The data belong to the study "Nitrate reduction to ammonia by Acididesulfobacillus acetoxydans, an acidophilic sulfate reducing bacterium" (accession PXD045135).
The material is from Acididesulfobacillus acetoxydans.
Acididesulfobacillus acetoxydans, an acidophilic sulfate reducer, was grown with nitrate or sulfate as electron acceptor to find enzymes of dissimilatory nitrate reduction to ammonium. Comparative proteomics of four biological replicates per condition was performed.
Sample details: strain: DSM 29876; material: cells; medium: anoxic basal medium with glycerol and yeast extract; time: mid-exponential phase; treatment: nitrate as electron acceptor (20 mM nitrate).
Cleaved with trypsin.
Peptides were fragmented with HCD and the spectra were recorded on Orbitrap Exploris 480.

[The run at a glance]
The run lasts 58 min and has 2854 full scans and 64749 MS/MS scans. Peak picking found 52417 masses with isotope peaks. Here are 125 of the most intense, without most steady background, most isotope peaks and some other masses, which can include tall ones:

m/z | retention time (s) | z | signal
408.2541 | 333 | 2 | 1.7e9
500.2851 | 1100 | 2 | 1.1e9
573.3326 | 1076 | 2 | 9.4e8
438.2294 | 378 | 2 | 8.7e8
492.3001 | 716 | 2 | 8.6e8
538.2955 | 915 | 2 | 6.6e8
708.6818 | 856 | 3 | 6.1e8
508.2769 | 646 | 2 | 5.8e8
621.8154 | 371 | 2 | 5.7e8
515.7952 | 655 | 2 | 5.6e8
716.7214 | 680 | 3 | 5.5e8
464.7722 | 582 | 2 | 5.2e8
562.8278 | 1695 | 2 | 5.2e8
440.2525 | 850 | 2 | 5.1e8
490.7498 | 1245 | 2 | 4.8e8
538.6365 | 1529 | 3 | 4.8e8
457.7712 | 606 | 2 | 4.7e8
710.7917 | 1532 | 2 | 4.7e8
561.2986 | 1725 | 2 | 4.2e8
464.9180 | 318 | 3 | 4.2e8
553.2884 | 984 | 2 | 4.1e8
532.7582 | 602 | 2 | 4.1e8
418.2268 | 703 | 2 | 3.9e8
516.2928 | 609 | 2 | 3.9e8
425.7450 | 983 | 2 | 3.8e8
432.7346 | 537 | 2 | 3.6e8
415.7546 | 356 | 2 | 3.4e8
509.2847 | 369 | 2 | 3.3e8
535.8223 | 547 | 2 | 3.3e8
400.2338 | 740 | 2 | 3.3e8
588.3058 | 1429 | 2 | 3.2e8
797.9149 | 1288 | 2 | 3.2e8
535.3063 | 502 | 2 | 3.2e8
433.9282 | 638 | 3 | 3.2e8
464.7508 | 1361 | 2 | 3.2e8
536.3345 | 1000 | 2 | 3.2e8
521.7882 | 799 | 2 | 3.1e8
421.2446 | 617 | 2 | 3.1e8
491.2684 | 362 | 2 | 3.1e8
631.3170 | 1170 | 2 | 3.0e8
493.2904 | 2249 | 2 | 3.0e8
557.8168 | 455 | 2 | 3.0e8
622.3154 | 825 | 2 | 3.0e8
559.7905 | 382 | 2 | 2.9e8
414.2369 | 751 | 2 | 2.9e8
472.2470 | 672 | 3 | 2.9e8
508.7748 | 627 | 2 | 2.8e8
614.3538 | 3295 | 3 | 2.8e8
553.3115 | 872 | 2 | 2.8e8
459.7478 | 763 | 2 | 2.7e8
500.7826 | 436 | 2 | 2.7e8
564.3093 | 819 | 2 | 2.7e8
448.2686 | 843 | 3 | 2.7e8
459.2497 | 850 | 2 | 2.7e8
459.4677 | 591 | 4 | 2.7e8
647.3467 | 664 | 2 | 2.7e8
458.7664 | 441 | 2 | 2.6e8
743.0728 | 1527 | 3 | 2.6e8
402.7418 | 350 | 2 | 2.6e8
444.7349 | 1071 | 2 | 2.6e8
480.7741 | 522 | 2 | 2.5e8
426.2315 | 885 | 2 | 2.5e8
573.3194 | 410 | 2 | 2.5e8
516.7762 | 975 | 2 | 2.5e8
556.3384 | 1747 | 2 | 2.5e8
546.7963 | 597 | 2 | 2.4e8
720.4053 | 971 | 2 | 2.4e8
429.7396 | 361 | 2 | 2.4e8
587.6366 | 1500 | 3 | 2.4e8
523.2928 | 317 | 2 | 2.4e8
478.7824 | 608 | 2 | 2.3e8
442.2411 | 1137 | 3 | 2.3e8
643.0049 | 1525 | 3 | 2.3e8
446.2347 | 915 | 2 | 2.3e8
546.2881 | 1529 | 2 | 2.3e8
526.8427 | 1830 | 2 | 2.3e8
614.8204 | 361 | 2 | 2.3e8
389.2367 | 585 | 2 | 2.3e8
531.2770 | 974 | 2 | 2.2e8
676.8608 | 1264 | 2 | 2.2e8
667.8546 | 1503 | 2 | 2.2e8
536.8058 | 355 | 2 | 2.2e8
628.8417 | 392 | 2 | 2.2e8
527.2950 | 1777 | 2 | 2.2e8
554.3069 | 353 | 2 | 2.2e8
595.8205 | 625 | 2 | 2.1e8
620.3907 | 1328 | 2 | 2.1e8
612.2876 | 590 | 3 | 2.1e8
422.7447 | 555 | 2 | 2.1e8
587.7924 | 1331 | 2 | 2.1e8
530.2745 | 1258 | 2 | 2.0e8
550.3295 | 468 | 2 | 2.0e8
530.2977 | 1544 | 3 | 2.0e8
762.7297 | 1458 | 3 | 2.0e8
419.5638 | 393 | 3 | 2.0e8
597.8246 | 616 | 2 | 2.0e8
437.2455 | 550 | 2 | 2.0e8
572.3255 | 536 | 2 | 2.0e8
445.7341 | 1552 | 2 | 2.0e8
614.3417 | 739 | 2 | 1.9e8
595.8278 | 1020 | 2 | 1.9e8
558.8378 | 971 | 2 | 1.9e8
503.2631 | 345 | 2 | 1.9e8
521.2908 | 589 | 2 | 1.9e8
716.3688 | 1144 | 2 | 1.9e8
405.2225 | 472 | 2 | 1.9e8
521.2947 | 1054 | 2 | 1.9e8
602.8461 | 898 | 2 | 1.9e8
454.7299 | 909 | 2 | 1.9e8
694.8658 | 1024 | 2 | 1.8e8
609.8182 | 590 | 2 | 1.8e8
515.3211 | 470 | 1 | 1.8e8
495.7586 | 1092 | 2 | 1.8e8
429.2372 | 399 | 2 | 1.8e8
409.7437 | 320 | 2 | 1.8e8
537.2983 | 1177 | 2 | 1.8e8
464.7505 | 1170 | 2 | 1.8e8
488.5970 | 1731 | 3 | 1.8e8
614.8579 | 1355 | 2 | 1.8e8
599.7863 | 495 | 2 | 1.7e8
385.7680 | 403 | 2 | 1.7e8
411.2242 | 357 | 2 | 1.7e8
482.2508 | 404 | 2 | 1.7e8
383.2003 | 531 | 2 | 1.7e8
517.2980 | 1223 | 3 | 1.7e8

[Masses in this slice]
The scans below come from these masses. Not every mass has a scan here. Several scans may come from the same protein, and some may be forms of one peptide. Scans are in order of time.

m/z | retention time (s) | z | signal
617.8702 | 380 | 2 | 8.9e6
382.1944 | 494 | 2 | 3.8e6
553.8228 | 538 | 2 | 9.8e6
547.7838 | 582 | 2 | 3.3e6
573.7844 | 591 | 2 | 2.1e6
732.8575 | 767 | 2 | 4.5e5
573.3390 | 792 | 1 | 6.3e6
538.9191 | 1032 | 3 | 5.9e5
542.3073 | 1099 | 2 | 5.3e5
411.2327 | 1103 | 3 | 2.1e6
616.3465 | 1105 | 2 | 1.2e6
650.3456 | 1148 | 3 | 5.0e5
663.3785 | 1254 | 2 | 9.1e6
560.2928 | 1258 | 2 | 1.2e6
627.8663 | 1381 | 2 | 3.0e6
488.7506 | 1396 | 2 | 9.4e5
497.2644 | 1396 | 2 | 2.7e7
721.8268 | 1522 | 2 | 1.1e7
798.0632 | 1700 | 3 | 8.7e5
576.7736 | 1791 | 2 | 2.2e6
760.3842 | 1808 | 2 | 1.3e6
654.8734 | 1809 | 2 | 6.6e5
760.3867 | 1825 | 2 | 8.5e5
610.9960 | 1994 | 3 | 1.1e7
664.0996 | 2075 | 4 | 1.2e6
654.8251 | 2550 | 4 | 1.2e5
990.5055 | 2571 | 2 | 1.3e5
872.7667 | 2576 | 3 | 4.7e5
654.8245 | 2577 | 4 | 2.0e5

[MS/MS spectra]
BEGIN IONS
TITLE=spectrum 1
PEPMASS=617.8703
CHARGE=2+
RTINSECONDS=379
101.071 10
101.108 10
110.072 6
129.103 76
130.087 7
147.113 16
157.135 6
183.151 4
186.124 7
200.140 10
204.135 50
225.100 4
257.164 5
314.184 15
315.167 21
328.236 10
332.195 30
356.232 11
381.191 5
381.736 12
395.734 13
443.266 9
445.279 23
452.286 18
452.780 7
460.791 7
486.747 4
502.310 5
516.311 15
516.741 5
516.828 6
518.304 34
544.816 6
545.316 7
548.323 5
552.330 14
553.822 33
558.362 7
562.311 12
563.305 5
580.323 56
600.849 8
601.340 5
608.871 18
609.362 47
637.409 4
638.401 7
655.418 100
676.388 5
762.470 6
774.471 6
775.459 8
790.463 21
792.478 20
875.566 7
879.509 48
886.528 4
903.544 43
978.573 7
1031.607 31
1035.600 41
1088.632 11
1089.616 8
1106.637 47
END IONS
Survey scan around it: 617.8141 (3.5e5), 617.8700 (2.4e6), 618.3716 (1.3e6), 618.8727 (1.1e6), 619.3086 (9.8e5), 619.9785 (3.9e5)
Fragment annotation: 147.11 is y1+; 204.14 is y2+; 332.20 is y3+; 445.28 is y4+; 558.36 is y5+; 655.42 is y6+; 792.48 is y7+; 879.51 is y8+; 978.57 is y9+; 1035.60 is y10+; 518.30 is y10++; 1106.64 is y11+; 553.82 is y11++; 200.14 is b2+; 257.16 is b3+; 356.23 is b4+; 443.27 is b5+; 580.32 is b6+; 790.46 is b8+; 395.73 is b8++; 903.54 is b9+; 1031.61 is b10+; 516.31 is b10++; 1088.63 is b11+; 544.82 is b11++; 129.10 is y1-H2O+; 130.09 is y1-NH3+; 186.12 is y2-H2O+; 314.18 is y3-H2O+; 315.17 is y3-NH3+; 775.46 is y7-NH3+; 1089.62 is y11-NH3+; 545.32 is y11-NH3++; 562.31 is b6-H2O+; 886.53 is b9-NH3+; 101.11 is a1+; 328.24 is a4+; 552.33 is a6+; 762.47 is a8+; 608.87 is p-H2O++; 609.36 is p-NH3++; 225.10 is internal-SH; 381.19 is internal-GVSH; 452.29 is internal-PLLQ; 101.07 is imm(Q); 110.07 is imm(H)
Plausible peptides:
1. KAGVSHPLLQGK, very strong, 99%
Source protein: Ornithine carbamoyltransferase (DEACI_0504, A0A8S0WEM8)

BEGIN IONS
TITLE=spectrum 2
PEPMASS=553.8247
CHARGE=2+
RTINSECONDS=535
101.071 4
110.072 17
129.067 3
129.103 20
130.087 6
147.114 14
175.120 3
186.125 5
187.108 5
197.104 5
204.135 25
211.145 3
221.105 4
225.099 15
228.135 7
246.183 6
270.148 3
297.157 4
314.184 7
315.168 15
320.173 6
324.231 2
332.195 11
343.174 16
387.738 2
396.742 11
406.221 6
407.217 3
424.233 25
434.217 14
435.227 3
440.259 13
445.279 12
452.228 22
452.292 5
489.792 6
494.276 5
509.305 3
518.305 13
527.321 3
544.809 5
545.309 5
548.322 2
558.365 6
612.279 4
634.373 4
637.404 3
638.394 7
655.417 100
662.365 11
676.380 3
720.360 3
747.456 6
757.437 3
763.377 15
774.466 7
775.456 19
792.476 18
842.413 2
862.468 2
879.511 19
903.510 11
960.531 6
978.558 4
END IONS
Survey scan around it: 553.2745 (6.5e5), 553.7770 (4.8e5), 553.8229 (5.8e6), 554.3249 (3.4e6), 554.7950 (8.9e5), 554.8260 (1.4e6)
Compared with scan 1, the neutral mass is about 128.09 Da lighter. The peaks in common include scan 1's y2+, y3+, y4+, y5+, y6+, y7+, y8+ and y10++. Moved by the same mass: that scan's b3+ to 129.07 (b2+ here), b4+ to 228.14 (b3+ here), b5+ to 315.17 (b4+ here), b6+ to 452.23 (b5+ here), b8+ to 662.37 (b7+ here).
Fragment annotation: 147.11 is y1+; 204.14 is y2+; 332.20 is y3+; 445.28 is y4+; 558.37 is y5+; 655.42 is y6+; 792.48 is y7+; 396.74 is y7++; 879.51 is y8+; 440.26 is y8++; 489.79 is y9++; 518.31 is y10++; 129.07 is b2+; 228.14 is b3+; 315.17 is b4+; 452.23 is b5+; 662.37 is b7+; 775.46 is b8+; 903.51 is b9+; 960.53 is b10+; 129.10 is y1-H2O+; 130.09 is y1-NH3+; 186.13 is y2-H2O+; 187.11 is y2-NH3+; 314.18 is y3-H2O+; 638.39 is y6-NH3+; 297.16 is b4-H2O+; 434.22 is b5-H2O+; 757.44 is b8-H2O+; 101.07 is a2+; 424.23 is a5+; 634.37 is a7+; 747.46 is a8+; 545.31 is p-NH3++; 197.10 is internal-SH-CO; 211.15 is internal-PL; 225.10 is internal-SH; 324.23 is internal-PLL; 452.29 is internal-PLLQ; 110.07 is imm(H)
Plausible peptides:
1. AGVSHPLLQGK, very strong, 99%
Source protein: Ornithine carbamoyltransferase (DEACI_0504, A0A8S0WEM8)
Apparently also in the isolation window: RADPGDYVGR (2+, m/z 553.27): 175.12 is y1+; 343.17 is b3+; 494.28 is y4+; 612.28 is b6+; 763.38 is y7+

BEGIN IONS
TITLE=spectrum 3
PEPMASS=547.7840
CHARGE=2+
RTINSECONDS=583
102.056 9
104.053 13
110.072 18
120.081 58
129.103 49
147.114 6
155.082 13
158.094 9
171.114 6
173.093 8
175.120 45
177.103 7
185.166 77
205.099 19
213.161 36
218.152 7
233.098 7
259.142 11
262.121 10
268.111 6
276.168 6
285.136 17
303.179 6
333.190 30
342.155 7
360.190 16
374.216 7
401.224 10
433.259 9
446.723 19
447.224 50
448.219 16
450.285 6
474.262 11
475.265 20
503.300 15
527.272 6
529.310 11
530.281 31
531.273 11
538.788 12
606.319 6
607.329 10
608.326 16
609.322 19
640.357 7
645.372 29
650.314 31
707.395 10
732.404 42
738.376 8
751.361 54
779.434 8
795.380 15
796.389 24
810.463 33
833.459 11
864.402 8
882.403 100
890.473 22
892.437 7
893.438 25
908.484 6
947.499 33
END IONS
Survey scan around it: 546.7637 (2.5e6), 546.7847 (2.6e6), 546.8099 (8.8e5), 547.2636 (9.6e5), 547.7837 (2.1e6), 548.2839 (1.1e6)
Fragment annotation: 175.12 is y1+; 303.18 is y2+; 374.22 is y3+; 475.27 is y4+; 645.37 is y6+; 732.40 is y7+; 833.46 is y8+; 890.47 is y9+; 947.50 is y10+; 205.10 is b2+; 262.12 is b3+; 158.09 is y1-NH3+; 177.10 is a2+; 538.79 is p-H2O++; 120.08 is imm(F)
Plausible peptides:
1. FGGTSVATAQR, very strong, 99%
Source protein: Aspartokinase (DEACI_2486, A0A8S0XXK4)
Apparently also in the isolation window: FHGLLHSGAR (2+, m/z 547.80): 285.14 is b2+; 342.16 is b3+; 527.27 is y5+; 640.36 is y6+; 810.46 is y8+

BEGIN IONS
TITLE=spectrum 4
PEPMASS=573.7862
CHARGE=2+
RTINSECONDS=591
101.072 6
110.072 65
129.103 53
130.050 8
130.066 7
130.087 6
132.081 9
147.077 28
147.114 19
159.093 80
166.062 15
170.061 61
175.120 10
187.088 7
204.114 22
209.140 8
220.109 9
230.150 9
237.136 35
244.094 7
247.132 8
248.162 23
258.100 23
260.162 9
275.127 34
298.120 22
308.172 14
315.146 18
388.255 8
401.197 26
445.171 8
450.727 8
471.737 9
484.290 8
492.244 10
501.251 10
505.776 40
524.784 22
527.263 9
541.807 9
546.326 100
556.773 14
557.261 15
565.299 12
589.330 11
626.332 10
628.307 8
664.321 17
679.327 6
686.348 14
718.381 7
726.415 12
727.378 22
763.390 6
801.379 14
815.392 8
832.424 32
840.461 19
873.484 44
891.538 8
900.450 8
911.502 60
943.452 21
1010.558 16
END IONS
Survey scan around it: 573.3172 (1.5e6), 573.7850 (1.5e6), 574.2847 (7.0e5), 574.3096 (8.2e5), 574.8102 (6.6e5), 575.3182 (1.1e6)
Fragment annotation: 147.08 is y1+; 260.16 is y2+; 388.26 is y3+; 589.33 is y5+; 718.38 is y6+; 832.42 is y7+; 315.15 is b2+; 130.05 is y1-NH3+; 815.39 is y7-NH3+; 943.45 is y8-NH3+; 471.74 is y8-H2O++; 298.12 is b2-NH3+; 492.24 is b8-NH3++; 401.20 is a3+; 445.17 is internal-NENS; 101.07 is imm(Q); 159.09 is imm(W)
Plausible peptides:
1. WQNENSKLQ, very strong, 99%
Source protein: FHA domain protein (DEACI_0835, A0A8S0XCR4)
Apparently also in the isolation window: HHFIEHVTK (2+, m/z 574.31): 147.11 is y1+; 248.16 is y2+; 275.13 is b2+; 484.29 is y4+; 664.32 is b5+; 726.42 is y6+; 801.38 is b6+; 873.48 is y7+; 900.45 is b7+

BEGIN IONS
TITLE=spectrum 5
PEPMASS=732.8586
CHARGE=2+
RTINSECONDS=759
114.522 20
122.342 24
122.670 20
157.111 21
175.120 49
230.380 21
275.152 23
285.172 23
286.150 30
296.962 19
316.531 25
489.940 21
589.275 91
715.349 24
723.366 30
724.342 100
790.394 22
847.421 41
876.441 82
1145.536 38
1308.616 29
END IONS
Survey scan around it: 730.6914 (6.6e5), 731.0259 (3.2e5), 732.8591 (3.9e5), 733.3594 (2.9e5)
Fragment annotation: 175.12 is y1+; 876.44 is y8+; 1145.54 is y11+; 1308.62 is y12+; 589.28 is b5+; 157.11 is y1-H2O+; 286.15 is y2-NH3+; 724.34 is p-NH3++
Plausible peptides:
1. RYPGDLSGGMQQR, strong, 90%
Source protein: Quaternary amine transport ATP-binding protein (DEACI_1613, A0A8S0X7M8)

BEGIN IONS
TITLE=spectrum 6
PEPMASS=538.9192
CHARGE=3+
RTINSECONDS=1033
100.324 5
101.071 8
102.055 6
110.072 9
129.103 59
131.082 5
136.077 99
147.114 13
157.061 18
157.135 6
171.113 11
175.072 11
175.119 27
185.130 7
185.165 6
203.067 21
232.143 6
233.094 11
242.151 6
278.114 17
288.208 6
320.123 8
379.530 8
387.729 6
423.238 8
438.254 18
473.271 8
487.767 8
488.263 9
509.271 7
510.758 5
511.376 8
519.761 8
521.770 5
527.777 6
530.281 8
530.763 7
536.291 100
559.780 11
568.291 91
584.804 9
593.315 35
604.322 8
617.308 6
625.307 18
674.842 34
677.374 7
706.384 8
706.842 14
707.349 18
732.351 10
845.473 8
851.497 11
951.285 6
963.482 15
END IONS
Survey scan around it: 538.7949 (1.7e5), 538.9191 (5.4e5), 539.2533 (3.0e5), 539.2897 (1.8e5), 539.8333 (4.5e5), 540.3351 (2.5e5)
Fragment annotation: 175.12 is y1+; 519.76 is y8++; 568.29 is y9++; 625.31 is y10++; 706.84 is y11++; 203.07 is b2+; 845.47 is y7-CH4SO+; 487.77 is y8-CH4SO++; 510.76 is y8-H2O++; 536.29 is y9-CH4SO++; 559.78 is y9-NH3++; 593.32 is y10-CH4SO++; 674.84 is y11-CH4SO++; 175.07 is a2+; 102.06 is imm(E); 136.08 is imm(Y); 707.35 is y11++ iso1
Plausible peptides:
1. SDYNPEM(+15.99)VANFRR, strong, 90%
Source protein: Oligoendopeptidase F (DEACI_1068, A0A8S0Y288)

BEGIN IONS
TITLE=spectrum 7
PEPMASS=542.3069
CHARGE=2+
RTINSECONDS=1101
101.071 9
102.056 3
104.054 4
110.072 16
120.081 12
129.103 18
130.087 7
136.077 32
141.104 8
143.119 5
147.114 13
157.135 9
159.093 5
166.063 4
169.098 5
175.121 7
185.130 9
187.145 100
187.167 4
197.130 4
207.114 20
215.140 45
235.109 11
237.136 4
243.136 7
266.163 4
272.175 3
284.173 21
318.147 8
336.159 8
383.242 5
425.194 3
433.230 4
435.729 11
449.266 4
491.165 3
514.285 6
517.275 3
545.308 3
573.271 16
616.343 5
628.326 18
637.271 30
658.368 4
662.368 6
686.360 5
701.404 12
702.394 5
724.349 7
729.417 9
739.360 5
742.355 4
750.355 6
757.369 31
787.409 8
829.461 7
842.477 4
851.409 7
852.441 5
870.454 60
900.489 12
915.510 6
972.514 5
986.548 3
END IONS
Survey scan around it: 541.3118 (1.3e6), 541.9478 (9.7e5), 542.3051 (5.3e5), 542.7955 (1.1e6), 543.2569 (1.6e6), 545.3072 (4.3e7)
Fragment annotation: 147.11 is y1+; 517.28 is y5+; 616.34 is y6+; 915.51 is y8+; 986.55 is y9+; 169.10 is b2+; 129.10 is y1-H2O+; 130.09 is y1-NH3+; 141.10 is a2+; 101.07 is imm(Q); 159.09 is imm(W)
Plausible peptides:
1. PAWIVANGQK, strong, 85%
2. anything else, very weak, 15%
Source protein: Oligoendopeptidase F (DEACI_1068, A0A8S0Y288)

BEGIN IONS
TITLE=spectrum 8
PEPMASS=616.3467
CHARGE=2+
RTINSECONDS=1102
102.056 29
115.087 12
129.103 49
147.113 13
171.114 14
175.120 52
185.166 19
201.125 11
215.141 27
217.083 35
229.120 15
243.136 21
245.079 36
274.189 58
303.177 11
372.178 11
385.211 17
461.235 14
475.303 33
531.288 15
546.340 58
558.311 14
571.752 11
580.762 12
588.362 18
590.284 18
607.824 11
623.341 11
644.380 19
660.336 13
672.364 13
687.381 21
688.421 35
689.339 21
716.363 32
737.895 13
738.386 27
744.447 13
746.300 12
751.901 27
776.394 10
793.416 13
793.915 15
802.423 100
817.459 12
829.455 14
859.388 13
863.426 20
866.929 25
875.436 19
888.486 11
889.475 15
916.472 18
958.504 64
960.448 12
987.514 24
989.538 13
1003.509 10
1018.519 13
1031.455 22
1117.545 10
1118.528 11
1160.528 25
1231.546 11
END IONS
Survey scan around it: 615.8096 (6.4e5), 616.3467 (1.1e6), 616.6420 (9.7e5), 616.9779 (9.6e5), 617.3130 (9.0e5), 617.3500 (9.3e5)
Fragment annotation: 175.12 is y1+; 274.19 is y2+; 716.36 is y6+; 863.43 is y7+; 829.46 is b7+; 958.50 is b8+; 185.17 is a2+; 102.06 is imm(E)
Plausible peptides:
1. VLRFPSEEVR, very strong, 99%
Source protein: Biotinyl protein ligase (BPL) and lipoyl protein ligase (LPL), catalytic domain (DEACI_0158, A0A8S0W555)
Apparently also in the isolation window: DETEDRITAEAAAATRK (3+, m/z 616.64): 147.11 is y1+; 245.08 is b2+; 475.30 is y4+; 546.34 is y5+; 746.30 is b6+; 817.46 is y8+; 859.39 is b7+; 989.54 is y10+; 1231.55 is b11+

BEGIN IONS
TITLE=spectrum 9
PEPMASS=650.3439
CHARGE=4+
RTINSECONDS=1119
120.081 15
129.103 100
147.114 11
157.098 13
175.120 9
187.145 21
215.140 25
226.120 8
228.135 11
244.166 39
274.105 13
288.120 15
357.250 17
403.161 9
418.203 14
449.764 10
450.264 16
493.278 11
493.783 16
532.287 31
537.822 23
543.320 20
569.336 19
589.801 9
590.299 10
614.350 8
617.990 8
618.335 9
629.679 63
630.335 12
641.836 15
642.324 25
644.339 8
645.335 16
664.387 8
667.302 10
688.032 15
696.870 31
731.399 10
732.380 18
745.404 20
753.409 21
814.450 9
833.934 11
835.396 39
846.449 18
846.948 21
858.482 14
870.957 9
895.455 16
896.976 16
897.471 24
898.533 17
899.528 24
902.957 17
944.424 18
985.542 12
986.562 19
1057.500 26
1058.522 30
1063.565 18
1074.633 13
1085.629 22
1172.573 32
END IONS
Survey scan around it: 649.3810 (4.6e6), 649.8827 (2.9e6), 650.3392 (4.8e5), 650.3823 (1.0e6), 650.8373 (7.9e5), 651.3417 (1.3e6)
Fragment annotation: 175.12 is y1+; 667.30 is y5+; 835.40 is y7+; 418.20 is y7++; 833.93 is y14++; 274.11 is b3+; 403.16 is b4-H2O+; 745.40 is b14-H2O++; 120.08 is imm(F)
Plausible peptides:
1. DGTFVQVGKPHEIVKQPADDYVR, strong, 90%
Source protein: Quaternary amine transport ATP-binding protein (DEACI_1613, A0A8S0X7M8)

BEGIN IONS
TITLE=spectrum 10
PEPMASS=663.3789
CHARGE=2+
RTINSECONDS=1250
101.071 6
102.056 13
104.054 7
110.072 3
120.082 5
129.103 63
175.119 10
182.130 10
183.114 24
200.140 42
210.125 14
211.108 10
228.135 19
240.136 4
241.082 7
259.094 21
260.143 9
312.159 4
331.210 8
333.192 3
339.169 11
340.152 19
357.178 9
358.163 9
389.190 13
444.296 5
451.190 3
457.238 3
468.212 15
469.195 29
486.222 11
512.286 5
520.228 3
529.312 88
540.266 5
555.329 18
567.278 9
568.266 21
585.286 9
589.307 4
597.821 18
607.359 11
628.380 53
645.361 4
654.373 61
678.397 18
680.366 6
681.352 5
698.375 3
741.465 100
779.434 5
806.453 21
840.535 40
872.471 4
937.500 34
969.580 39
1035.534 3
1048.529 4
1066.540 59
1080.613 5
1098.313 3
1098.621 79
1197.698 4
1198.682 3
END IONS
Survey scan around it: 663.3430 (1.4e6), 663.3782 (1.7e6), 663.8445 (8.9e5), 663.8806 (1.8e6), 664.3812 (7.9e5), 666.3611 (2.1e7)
Fragment annotation: 175.12 is y1+; 333.19 is y3+; 529.31 is y5+; 628.38 is y6+; 741.47 is y7+; 840.54 is y8+; 969.58 is y9+; 1098.62 is y10+; 1197.70 is y11+; 228.14 is b2+; 357.18 is b3+; 486.22 is b4+; 585.29 is b5+; 698.38 is b6+; 512.29 is y5-NH3+; 1080.61 is y10-H2O+; 210.13 is b2-H2O+; 211.11 is b2-NH3+; 339.17 is b3-H2O+; 340.15 is b3-NH3+; 468.21 is b4-H2O+; 469.20 is b4-NH3+; 567.28 is b5-H2O+; 568.27 is b5-NH3+; 680.37 is b6-H2O+; 681.35 is b6-NH3+; 779.43 is b7-H2O+; 101.07 is a1+; 200.14 is a2+; 654.37 is p-H2O++; 241.08 is internal-EE-H2O; 259.09 is internal-EE; 358.16 is internal-VEE; 102.06 is imm(E)
Plausible peptides:
1. QVEEVIVPVASR, very strong, 99%
Source protein: Oligoendopeptidase F (DEACI_1068, A0A8S0Y288)
Apparently also in the isolation window: MKEMQAYIGVR (2+, m/z 663.34): 260.14 is b2+; 331.21 is y3+; 389.19 is b3+; 444.30 is y4+; 520.23 is b4+; 607.36 is y5+; 678.40 is y6+; 806.45 is y7+; 937.50 is y8+; 1066.54 is y9+

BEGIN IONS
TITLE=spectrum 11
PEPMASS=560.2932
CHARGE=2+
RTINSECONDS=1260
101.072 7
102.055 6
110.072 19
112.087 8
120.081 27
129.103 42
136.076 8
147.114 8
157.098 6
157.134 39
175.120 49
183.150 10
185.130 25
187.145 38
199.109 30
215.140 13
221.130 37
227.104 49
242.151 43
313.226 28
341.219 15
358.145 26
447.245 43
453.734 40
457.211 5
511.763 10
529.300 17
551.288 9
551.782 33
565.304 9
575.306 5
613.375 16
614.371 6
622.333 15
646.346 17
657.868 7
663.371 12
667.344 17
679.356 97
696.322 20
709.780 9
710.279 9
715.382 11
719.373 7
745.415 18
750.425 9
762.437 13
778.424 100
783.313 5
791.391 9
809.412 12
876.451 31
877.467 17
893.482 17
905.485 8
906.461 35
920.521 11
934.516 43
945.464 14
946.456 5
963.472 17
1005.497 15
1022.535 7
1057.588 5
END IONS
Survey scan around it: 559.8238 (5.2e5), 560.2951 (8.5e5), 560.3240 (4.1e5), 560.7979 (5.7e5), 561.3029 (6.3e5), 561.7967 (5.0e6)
Fragment annotation: 175.12 is y1+; 663.37 is y5+; 762.44 is y6+; 893.48 is y7+; 447.25 is y7++; 1022.54 is y8+; 511.76 is y8++; 227.10 is b2+; 358.15 is b3+; 457.21 is b4+; 945.46 is b8+; 575.31 is y4-NH3+; 646.35 is y5-NH3+; 745.42 is y6-NH3+; 876.45 is y7-NH3+; 1005.50 is y8-NH3+; 199.11 is a2+; 551.29 is p-H2O++; 551.78 is p-NH3++; 102.06 is imm(E); 112.09 is imm(R-NH3); 120.08 is imm(F)
Plausible peptides:
1. PEMVANFRR, very strong, 99%
Source protein: Oligoendopeptidase F (DEACI_1068, A0A8S0Y288)

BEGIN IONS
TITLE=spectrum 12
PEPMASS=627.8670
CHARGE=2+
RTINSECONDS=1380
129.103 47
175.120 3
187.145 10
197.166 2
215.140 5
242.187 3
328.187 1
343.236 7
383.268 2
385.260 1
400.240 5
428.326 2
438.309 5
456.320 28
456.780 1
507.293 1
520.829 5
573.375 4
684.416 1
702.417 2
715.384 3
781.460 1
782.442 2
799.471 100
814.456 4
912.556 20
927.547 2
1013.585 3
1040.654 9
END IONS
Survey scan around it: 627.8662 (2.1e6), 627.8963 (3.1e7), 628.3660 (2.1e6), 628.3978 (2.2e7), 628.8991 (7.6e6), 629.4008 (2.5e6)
Fragment annotation: 175.12 is y1+; 715.38 is y7+; 814.46 is y8+; 927.55 is y9+; 328.19 is b3+
Plausible peptides:
1. VDILVNNAGIAR, strong, 90%
Source protein: 3-oxoacyl-[acyl-carrier-protein] reductase (DEACI_0864, A0A8S0Y015)
Apparently also in the isolation window: TLKIPEATIIR (2+, m/z 627.90): 215.14 is b2+; 343.24 is b3+; 456.32 is b4+; 573.38 is y5+; 702.42 is y6+; 799.47 is y7+; 912.56 is y8+; 1040.65 is y9+

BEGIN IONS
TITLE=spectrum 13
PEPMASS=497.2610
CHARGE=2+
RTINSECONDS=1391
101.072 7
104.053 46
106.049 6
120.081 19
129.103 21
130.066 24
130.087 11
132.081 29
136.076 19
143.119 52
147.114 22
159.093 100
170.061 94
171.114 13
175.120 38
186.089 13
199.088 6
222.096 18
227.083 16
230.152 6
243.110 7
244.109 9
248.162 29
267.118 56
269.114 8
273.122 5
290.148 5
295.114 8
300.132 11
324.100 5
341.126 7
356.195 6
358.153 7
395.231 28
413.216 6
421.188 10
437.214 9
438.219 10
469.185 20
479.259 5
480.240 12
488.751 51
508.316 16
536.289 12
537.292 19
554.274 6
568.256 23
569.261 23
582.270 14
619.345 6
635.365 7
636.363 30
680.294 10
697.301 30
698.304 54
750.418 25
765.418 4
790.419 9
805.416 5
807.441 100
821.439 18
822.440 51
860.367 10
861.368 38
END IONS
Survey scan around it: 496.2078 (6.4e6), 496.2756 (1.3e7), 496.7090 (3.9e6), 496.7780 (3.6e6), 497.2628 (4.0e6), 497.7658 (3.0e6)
Fragment annotation: 147.11 is y1+; 248.16 is y2+; 395.23 is y3+; 508.32 is y4+; 750.42 is y6+; 807.44 is y7+; 244.11 is b2+; 358.15 is b3+; 129.10 is y1-H2O+; 130.09 is y1-NH3+; 230.15 is y2-H2O+; 619.35 is y5-NH3+; 790.42 is y7-NH3+; 341.13 is b3-NH3+; 469.19 is b4-NH3+; 582.27 is b5-NH3+; 488.75 is p-NH3++; 300.13 is internal-GNQ; 356.20 is internal-NQL; 413.22 is internal-GNQL; 101.07 is imm(Q); 120.08 is imm(F); 159.09 is imm(W)
Plausible peptides:
1. WGNQLFTK, strong, 90%
Source protein: Oligoendopeptidase F (DEACI_1068, A0A8S0Y288)
Apparently also in the isolation window: MYEFMDR (2+, m/z 496.21): 175.12 is y1+; 290.15 is y2+; 295.11 is b2+; 421.19 is y3+; 568.26 is y4+; 697.30 is y5+; 860.37 is y6+

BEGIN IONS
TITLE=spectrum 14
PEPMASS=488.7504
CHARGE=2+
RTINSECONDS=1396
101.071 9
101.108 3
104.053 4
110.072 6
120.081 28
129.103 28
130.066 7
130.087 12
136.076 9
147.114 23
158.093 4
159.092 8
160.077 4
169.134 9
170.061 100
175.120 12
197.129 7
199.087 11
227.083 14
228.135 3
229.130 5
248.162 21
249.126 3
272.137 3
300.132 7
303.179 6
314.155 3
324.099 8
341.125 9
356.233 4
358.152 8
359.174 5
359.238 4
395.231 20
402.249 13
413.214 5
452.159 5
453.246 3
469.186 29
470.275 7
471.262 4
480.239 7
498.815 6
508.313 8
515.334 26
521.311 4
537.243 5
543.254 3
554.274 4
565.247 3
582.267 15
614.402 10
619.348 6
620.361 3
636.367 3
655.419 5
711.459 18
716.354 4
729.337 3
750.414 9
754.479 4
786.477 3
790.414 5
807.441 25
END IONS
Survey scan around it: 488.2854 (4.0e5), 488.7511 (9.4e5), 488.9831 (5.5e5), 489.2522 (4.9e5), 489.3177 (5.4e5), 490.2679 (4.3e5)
Fragment annotation: -
Plausible peptides: no confident match

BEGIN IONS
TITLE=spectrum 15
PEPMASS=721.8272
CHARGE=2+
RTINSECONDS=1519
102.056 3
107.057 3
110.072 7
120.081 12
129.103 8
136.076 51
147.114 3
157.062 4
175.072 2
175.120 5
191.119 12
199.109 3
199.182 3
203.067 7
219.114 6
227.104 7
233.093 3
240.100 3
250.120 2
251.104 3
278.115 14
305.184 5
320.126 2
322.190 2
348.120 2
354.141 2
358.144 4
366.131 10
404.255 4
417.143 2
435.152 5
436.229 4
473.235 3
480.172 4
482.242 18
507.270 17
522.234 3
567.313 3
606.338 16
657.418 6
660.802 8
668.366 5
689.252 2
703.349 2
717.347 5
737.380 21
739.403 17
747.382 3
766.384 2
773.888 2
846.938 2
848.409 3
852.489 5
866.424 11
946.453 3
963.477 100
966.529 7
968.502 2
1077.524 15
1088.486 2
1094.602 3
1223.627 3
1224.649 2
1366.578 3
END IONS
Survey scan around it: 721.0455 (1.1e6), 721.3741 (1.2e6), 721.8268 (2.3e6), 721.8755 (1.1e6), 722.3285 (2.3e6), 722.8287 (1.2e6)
Compared with scan 6, the neutral mass is about 172.10 Da lighter. Recurring here: scan 6's b2+ and y1+. Moved by the same mass, divided by the ion's charge: scan 6's y9++ to 482.24 (y8++ here).
Fragment annotation: 175.12 is y1+; 322.19 is y2+; 436.23 is y3+; 507.27 is y4+; 606.34 is y5+; 737.38 is y6+; 866.42 is y7+; 963.48 is y8+; 482.24 is y8++; 1077.52 is y9+; 203.07 is b2+; 366.13 is b3+; 480.17 is b4+; 848.41 is y7-H2O+; 946.45 is y8-NH3+; 473.24 is y8-H2O++; 348.12 is b3-H2O+; 689.25 is b6-NH3+; 175.07 is a2+; 199.11 is internal-PE-CO; 227.10 is internal-PE; 250.12 is internal-YN-CO; 278.12 is internal-YN; 358.14 is internal-PEM; 102.06 is imm(E); 120.08 is imm(F); 136.08 is imm(Y)
Plausible peptides:
1. SDYNPEMVANFR, very strong, 99%
Source protein: Oligoendopeptidase F (DEACI_1068, A0A8S0Y288)
Apparently also in the isolation window: AFEQNIATYVGTK (2+, m/z 721.37): 147.11 is y1+; 219.11 is b2+; 305.18 is y3+; 404.26 is y4+; 567.31 is y5+; 668.37 is y6+; 703.35 is b6+; 739.40 is y7+; 852.49 is y8+; 966.53 is y9+; 1223.63 is y11+

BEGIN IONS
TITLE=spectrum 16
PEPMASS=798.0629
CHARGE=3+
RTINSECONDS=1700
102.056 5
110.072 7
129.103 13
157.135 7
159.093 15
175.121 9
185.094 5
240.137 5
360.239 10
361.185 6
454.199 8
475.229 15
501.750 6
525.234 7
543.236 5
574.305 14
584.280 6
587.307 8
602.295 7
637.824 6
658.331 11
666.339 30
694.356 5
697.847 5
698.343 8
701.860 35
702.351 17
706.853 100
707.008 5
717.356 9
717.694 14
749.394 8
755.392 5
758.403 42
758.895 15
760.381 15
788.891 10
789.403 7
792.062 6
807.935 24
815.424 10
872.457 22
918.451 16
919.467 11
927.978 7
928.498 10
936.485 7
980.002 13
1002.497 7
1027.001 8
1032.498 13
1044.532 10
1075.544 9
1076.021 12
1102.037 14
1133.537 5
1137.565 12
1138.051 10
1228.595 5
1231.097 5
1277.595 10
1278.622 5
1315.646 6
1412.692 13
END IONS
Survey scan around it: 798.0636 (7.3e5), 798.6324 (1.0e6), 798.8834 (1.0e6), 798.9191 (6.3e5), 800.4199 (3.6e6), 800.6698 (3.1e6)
Fragment annotation: 175.12 is y1+; 361.19 is y3+; 475.23 is y4+; 574.31 is y5+; 760.38 is y6+; 918.45 is y8+; 1032.50 is y9+; 1133.54 is y10+; 1277.60 is y12+; 1002.50 is b9+; 501.75 is b9++; 240.14 is b2-NH3+; 792.06 is p-H2O+++; 102.06 is imm(E); 159.09 is imm(W)
Plausible peptides:
1. QKGVTMLEDLGSTNGTWVNGER, strong, 90%
Source protein: FHA domain protein (DEACI_0835, A0A8S0XCR4)

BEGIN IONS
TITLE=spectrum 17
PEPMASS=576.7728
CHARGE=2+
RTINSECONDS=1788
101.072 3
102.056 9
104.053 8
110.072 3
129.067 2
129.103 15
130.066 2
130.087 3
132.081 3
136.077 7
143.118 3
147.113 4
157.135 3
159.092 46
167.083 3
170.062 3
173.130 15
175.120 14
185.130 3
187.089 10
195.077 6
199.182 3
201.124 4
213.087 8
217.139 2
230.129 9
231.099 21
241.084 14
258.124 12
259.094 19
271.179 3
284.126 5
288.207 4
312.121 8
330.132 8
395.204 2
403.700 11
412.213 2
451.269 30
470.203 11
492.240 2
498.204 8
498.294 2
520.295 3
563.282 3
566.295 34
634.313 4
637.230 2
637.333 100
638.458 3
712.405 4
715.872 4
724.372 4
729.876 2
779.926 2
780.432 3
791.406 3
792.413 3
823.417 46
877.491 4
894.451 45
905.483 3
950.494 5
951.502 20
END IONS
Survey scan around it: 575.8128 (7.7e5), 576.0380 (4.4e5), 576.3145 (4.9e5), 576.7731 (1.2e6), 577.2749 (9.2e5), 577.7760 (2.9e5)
Fragment annotation: 175.12 is y1+; 288.21 is y2+; 451.27 is y3+; 566.30 is y4+; 637.33 is y5+; 823.42 is y6+; 412.21 is y6++; 894.45 is y7+; 259.09 is b2+; 330.13 is b3+; 271.18 is y2-NH3+; 403.70 is y6-NH3++; 241.08 is b2-H2O+; 312.12 is b3-H2O+; 498.20 is b4-H2O+; 102.06 is a1+; 231.10 is a2+; 230.13 is internal-AW-CO; 258.12 is internal-AW; 136.08 is imm(Y); 159.09 is imm(W)
Plausible peptides:
1. EEAWADYLR, very strong, 99%
Source protein: Oligoendopeptidase F (DEACI_1068, A0A8S0Y288)

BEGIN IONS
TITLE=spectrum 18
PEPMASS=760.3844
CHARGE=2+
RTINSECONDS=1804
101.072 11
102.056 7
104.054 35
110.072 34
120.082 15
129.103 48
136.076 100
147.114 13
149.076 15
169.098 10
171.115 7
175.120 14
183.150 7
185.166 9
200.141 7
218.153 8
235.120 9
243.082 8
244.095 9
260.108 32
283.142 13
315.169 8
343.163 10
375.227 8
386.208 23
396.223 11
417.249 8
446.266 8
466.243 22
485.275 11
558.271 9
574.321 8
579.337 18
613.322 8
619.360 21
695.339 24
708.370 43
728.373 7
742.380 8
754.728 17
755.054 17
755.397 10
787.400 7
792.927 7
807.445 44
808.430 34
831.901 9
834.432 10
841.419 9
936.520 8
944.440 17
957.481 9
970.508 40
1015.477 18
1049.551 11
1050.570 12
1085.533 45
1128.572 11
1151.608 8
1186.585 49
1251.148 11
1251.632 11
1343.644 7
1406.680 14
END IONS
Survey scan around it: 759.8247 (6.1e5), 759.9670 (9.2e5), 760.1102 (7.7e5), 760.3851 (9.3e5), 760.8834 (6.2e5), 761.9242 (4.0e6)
Fragment annotation: 175.12 is y1+; 466.24 is y4+; 579.34 is y5+; 708.37 is y6+; 807.45 is y7+; 970.51 is y8+; 1085.53 is y9+; 1186.59 is y10+; 1406.68 is y12+; 171.12 is b2+; 102.06 is imm(E); 136.08 is imm(Y)
Plausible peptides:
1. LGYTDYVELGYAR, very strong, 99%
Source protein: Oligoendopeptidase F (DEACI_1068, A0A8S0Y288)
Apparently also in the isolation window: ERVIDESDALTNKLYDEIR (3+, m/z 760.39): 417.25 is y3+; 695.34 is y5+; 742.38 is b6+; 808.43 is y6+; 936.52 is y7+; 944.44 is b8+; 1015.48 is b9+; 1050.57 is y8+; 1151.61 is y9+

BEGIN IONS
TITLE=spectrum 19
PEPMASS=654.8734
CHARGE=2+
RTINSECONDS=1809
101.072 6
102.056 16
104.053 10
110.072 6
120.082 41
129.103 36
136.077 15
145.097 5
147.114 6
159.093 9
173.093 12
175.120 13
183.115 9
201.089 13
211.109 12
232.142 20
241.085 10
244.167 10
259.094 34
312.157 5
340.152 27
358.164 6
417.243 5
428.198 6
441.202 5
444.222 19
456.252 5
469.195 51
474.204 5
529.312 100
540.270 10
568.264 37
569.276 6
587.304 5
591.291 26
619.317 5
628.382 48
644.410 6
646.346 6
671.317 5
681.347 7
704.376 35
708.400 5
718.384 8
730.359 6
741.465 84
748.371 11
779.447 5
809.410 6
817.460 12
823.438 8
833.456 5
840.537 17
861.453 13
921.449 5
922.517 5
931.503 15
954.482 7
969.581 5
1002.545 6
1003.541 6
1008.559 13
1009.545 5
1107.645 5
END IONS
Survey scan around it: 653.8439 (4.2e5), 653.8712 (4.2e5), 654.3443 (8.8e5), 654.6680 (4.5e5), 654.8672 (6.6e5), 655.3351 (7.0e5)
Compared with scan 10, the neutral mass is about 17.01 Da lighter. Shared peaks include scan 10's y1+, y5+, y6+, y7+, y8+ and y9+. Shifted by that mass: that scan's b5+ to 568.26.
Fragment annotation: 175.12 is y1+; 529.31 is y5+; 628.38 is y6+; 741.47 is y7+; 840.54 is y8+; 969.58 is y9+; 211.11 is b2+; 340.15 is b3+; 469.20 is b4+; 568.26 is b5+; 681.35 is b6+; 183.12 is a2+; 312.16 is a3+; 441.20 is a4+; 540.27 is a5+; 646.35 is p-NH3++; 241.09 is internal-EE-H2O; 259.09 is internal-EE; 358.16 is internal-VEE; 101.07 is imm(Q); 102.06 is imm(E)
Plausible peptides:
1. (-17.03)-QVEEVIVPVASR, strong, 90%
Source protein: Oligoendopeptidase F (DEACI_1068, A0A8S0Y288)
Apparently also in the isolation window: FDRDLTLFMDYKAAQK (3+, m/z 654.67): 147.11 is y1+; 748.37 is b6+; 823.44 is y7+; 861.45 is b7+; 954.48 is y8+

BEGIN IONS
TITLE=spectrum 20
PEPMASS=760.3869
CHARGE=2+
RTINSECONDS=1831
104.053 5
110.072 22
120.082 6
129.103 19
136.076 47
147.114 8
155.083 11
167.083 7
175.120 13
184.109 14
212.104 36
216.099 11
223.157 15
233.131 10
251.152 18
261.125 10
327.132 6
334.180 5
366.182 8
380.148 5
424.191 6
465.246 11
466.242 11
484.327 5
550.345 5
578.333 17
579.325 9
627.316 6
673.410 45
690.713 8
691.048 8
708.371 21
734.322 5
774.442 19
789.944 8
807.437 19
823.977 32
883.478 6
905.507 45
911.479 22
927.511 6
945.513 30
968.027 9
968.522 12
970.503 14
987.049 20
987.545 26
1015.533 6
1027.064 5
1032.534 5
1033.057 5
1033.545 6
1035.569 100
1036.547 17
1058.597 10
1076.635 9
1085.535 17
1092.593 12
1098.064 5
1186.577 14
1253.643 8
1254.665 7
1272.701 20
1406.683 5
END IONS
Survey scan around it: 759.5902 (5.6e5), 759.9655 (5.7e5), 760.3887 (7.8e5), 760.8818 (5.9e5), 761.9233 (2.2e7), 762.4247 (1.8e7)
The same precursor as scan 18 and at about the same time. The peaks in common include that scan's y4+, y5+, y6+, y7+, y8+, y9+, y10+ and y12+.
Fragment annotation: 175.12 is y1+; 466.24 is y4+; 579.33 is y5+; 708.37 is y6+; 807.44 is y7+; 970.50 is y8+; 1085.54 is y9+; 1186.58 is y10+; 1406.68 is y12+; 334.18 is b3+; 136.08 is imm(Y)
Plausible peptides:
1. LGYTDYVELGYAR, strong, 90%
Source protein: Oligoendopeptidase F (DEACI_1068, A0A8S0Y288)

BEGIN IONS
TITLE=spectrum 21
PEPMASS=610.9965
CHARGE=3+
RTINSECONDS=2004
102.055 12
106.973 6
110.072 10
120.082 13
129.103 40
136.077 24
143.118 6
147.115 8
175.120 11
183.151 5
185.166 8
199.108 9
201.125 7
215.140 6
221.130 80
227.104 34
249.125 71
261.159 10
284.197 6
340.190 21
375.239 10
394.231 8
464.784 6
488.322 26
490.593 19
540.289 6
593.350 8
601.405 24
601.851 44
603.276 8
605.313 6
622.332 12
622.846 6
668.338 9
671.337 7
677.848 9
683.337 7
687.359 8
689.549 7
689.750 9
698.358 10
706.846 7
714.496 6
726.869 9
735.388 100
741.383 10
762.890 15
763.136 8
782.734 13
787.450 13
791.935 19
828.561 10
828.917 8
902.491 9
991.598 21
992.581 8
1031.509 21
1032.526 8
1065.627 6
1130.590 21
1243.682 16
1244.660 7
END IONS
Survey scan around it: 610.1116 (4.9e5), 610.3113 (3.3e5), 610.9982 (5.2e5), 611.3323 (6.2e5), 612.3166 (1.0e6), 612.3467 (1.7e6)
Fragment annotation: 147.12 is y1+; 261.16 is y2+; 787.45 is y6+; 394.23 is y6++; 902.49 is y7+; 1031.51 is y8+; 1130.59 is y9+; 1243.68 is y10+; 622.33 is y10++; 735.39 is y12++; 490.59 is y12+++; 791.94 is y13++; 249.13 is b2+; 129.10 is y1-H2O+; 677.85 is y11-H2O++; 726.87 is y12-NH3++; 221.13 is a2+; 605.31 is p-NH3+++; 199.11 is internal-PE-CO; 227.10 is internal-PE; 340.19 is internal-IPE; 102.06 is imm(E); 120.08 is imm(F)
Plausible peptides:
1. TFIPEIVEDLRQENK, very strong, 99%
Source protein: Oligoendopeptidase F (DEACI_1068, A0A8S0Y288)

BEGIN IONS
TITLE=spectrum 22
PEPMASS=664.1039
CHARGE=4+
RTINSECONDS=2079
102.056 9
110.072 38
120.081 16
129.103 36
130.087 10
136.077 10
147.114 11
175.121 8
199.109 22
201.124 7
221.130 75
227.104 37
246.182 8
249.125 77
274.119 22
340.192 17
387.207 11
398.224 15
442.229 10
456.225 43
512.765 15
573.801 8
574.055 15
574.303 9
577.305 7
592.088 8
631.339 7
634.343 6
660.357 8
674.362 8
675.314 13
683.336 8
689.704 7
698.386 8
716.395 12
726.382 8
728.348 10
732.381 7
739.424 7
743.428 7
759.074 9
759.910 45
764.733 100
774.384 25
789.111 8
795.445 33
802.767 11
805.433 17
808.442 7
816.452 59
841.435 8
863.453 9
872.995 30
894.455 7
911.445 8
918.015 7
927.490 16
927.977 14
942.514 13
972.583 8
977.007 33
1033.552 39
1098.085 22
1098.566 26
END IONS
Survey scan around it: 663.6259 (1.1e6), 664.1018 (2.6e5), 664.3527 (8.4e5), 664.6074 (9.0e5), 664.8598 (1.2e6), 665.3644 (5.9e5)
Relative to scan 21, this peptide measures about 822.42 Da heavier. The peaks in common include that scan's b2+ and y1+. Shifted by that mass, divided by the ion's charge: that scan's y6++ to 805.43 (y13++ here), y10++ to 1033.55 (y17++ here), y12+++ to 764.73 (y19+++ here).
Fragment annotation: 147.11 is y1+; 728.35 is y6+; 841.44 is y7+; 805.43 is y13++; 977.01 is y16++; 1033.55 is y17++; 732.38 is y18+++; 764.73 is y19+++; 573.80 is y19++++; 249.13 is b2+; 129.10 is y1-H2O+; 130.09 is y1-NH3+; 221.13 is a2+; 102.06 is imm(E); 120.08 is imm(F); 136.08 is imm(Y); 574.06 is y19++++ iso1; 574.30 is y19++++ iso2
Plausible peptides:
1. TFIPEIVEDLRQENKLSTEYTK, strong, 90%
Source protein: Oligoendopeptidase F (DEACI_1068, A0A8S0Y288)

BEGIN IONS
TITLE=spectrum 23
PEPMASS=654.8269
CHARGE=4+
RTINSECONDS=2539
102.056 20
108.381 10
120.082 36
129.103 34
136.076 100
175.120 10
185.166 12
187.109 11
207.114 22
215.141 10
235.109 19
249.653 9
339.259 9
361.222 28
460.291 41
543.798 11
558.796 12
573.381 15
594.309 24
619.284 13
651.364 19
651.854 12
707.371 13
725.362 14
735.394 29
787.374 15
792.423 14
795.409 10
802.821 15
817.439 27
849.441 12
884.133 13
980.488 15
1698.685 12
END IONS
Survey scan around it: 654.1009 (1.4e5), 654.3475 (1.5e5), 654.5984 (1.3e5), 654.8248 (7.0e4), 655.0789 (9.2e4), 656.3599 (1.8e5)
Fragment annotation: 175.12 is y1+; 361.22 is y3+; 460.29 is y4+; 573.38 is y5+; 817.44 is y7+; 235.11 is b2+; 207.11 is a2+; 187.11 is internal-VS; 102.06 is imm(E); 120.08 is imm(F); 136.08 is imm(Y)
Plausible peptides:
1. YAFFADHEGKLDEIYDELVSVR, strong, 90%
Source protein: Oligoendopeptidase F (DEACI_1068, A0A8S0Y288)

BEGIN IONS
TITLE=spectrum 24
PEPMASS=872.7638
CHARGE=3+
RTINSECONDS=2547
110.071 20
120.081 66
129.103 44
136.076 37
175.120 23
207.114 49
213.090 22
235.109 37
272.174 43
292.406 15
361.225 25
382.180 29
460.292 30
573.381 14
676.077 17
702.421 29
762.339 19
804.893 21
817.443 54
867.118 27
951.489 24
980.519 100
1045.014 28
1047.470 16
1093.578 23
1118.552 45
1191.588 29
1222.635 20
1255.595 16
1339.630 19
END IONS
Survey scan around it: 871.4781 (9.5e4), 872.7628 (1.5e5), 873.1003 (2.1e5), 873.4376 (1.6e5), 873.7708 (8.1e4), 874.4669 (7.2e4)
The same neutral mass as scan 23, at another charge and at about the same time. Shared peaks include scan 23's b2+, y1+, y3+, y4+, y5+ and y7+.
Fragment annotation: 175.12 is y1+; 361.23 is y3+; 460.29 is y4+; 573.38 is y5+; 702.42 is y6+; 817.44 is y7+; 980.52 is y8+; 1093.58 is y9+; 1222.64 is y10+; 951.49 is y16++; 1191.59 is y20++; 235.11 is b2+; 382.18 is b3+; 762.34 is b13++; 207.11 is a2+; 110.07 is imm(H); 120.08 is imm(F); 136.08 is imm(Y)
Plausible peptides:
1. YAFFADHEGKLDEIYDELVSVR, very strong, 99%
Source protein: Oligoendopeptidase F (DEACI_1068, A0A8S0Y288)

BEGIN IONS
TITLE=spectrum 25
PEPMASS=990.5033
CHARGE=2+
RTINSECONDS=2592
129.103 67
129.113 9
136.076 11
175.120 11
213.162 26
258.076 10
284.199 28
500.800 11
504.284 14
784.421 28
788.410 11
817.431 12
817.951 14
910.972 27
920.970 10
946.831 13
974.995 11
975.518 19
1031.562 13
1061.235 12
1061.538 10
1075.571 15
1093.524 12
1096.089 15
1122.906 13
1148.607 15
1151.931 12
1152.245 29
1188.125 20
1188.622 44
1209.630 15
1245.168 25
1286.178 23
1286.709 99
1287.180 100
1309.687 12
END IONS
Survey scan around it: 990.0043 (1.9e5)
Fragment annotation: -
Plausible peptides: unknown

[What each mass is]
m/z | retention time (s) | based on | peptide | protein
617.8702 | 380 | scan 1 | KAGVSHPLLQGK | Ornithine carbamoyltransferase (A0A8S0WEM8)
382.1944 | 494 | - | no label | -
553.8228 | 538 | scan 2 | AGVSHPLLQGK | Ornithine carbamoyltransferase (A0A8S0WEM8)
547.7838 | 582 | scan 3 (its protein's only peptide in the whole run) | FGGTSVATAQR | Aspartokinase (A0A8S0XXK4) (rests on one peptide)
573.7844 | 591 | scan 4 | WQNENSKLQ | FHA domain protein (A0A8S0XCR4)
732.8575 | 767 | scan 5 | RYPGDLSGGMQQR | Quaternary amine transport ATP-binding protein (A0A8S0X7M8)
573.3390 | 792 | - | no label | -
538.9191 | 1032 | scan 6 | SDYNPEM(+15.99)VANFRR | Oligoendopeptidase F (A0A8S0Y288)
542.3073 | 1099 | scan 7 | PAWIVANGQK | Oligoendopeptidase F (A0A8S0Y288)
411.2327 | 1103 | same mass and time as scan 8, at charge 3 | VLRFPSEEVR | Biotinyl protein ligase (BPL) and lipoyl protein ligase (LPL), catalytic domain (A0A8S0W555)
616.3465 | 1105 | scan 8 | VLRFPSEEVR | Biotinyl protein ligase (BPL) and lipoyl protein ligase (LPL), catalytic domain (A0A8S0W555)
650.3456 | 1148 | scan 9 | DGTFVQVGKPHEIVKQPADDYVR | Quaternary amine transport ATP-binding protein (A0A8S0X7M8)
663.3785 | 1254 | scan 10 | QVEEVIVPVASR | Oligoendopeptidase F (A0A8S0Y288)
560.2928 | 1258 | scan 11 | PEMVANFRR | Oligoendopeptidase F (A0A8S0Y288)
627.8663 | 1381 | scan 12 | VDILVNNAGIAR | 3-oxoacyl-[acyl-carrier-protein] reductase (A0A8S0Y015)
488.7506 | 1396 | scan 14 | no label | -
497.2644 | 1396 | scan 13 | WGNQLFTK | Oligoendopeptidase F (A0A8S0Y288)
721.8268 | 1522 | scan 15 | SDYNPEMVANFR | Oligoendopeptidase F (A0A8S0Y288)
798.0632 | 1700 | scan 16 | QKGVTMLEDLGSTNGTWVNGER | FHA domain protein (A0A8S0XCR4)
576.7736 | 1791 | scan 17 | EEAWADYLR | Oligoendopeptidase F (A0A8S0Y288)
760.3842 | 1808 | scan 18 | LGYTDYVELGYAR | Oligoendopeptidase F (A0A8S0Y288)
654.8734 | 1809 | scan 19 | (-17.03)-QVEEVIVPVASR | Oligoendopeptidase F (A0A8S0Y288)
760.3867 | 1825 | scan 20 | LGYTDYVELGYAR | Oligoendopeptidase F (A0A8S0Y288)
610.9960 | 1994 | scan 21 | TFIPEIVEDLRQENK | Oligoendopeptidase F (A0A8S0Y288)
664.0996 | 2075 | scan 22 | TFIPEIVEDLRQENKLSTEYTK | Oligoendopeptidase F (A0A8S0Y288)
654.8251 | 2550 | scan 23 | YAFFADHEGKLDEIYDELVSVR | Oligoendopeptidase F (A0A8S0Y288)
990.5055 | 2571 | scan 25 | no label | -
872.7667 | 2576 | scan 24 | YAFFADHEGKLDEIYDELVSVR | Oligoendopeptidase F (A0A8S0Y288)
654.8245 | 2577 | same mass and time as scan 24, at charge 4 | YAFFADHEGKLDEIYDELVSVR | Oligoendopeptidase F (A0A8S0Y288)

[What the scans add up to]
- Scans 1 and 2: 2 peptides of Ornithine carbamoyltransferase (DEACI_0504, A0A8S0WEM8). These scans cover residues 42-53 of its 316 residues.
- Scans 4 and 16: 2 peptides of FHA domain protein (DEACI_0835, A0A8S0XCR4). These scans cover residues 96-117 and 142-150 of its 150 residues.
- Scans 5 and 9: 2 peptides of Quaternary amine transport ATP-binding protein (DEACI_1613, A0A8S0X7M8). These scans cover residues 130-142 and 210-232 of its 254 residues.
- Scans 6, 7, 10, 11, 13, 15, 17, 18, 19, 20, 21, 22, 23 and 24: 11 peptides of Oligoendopeptidase F (DEACI_1068, A0A8S0Y288). These scans cover residues 108-115, 122-143, 182-203, 210-222, 226-250, 284-293 and 509-517 of its 564 residues.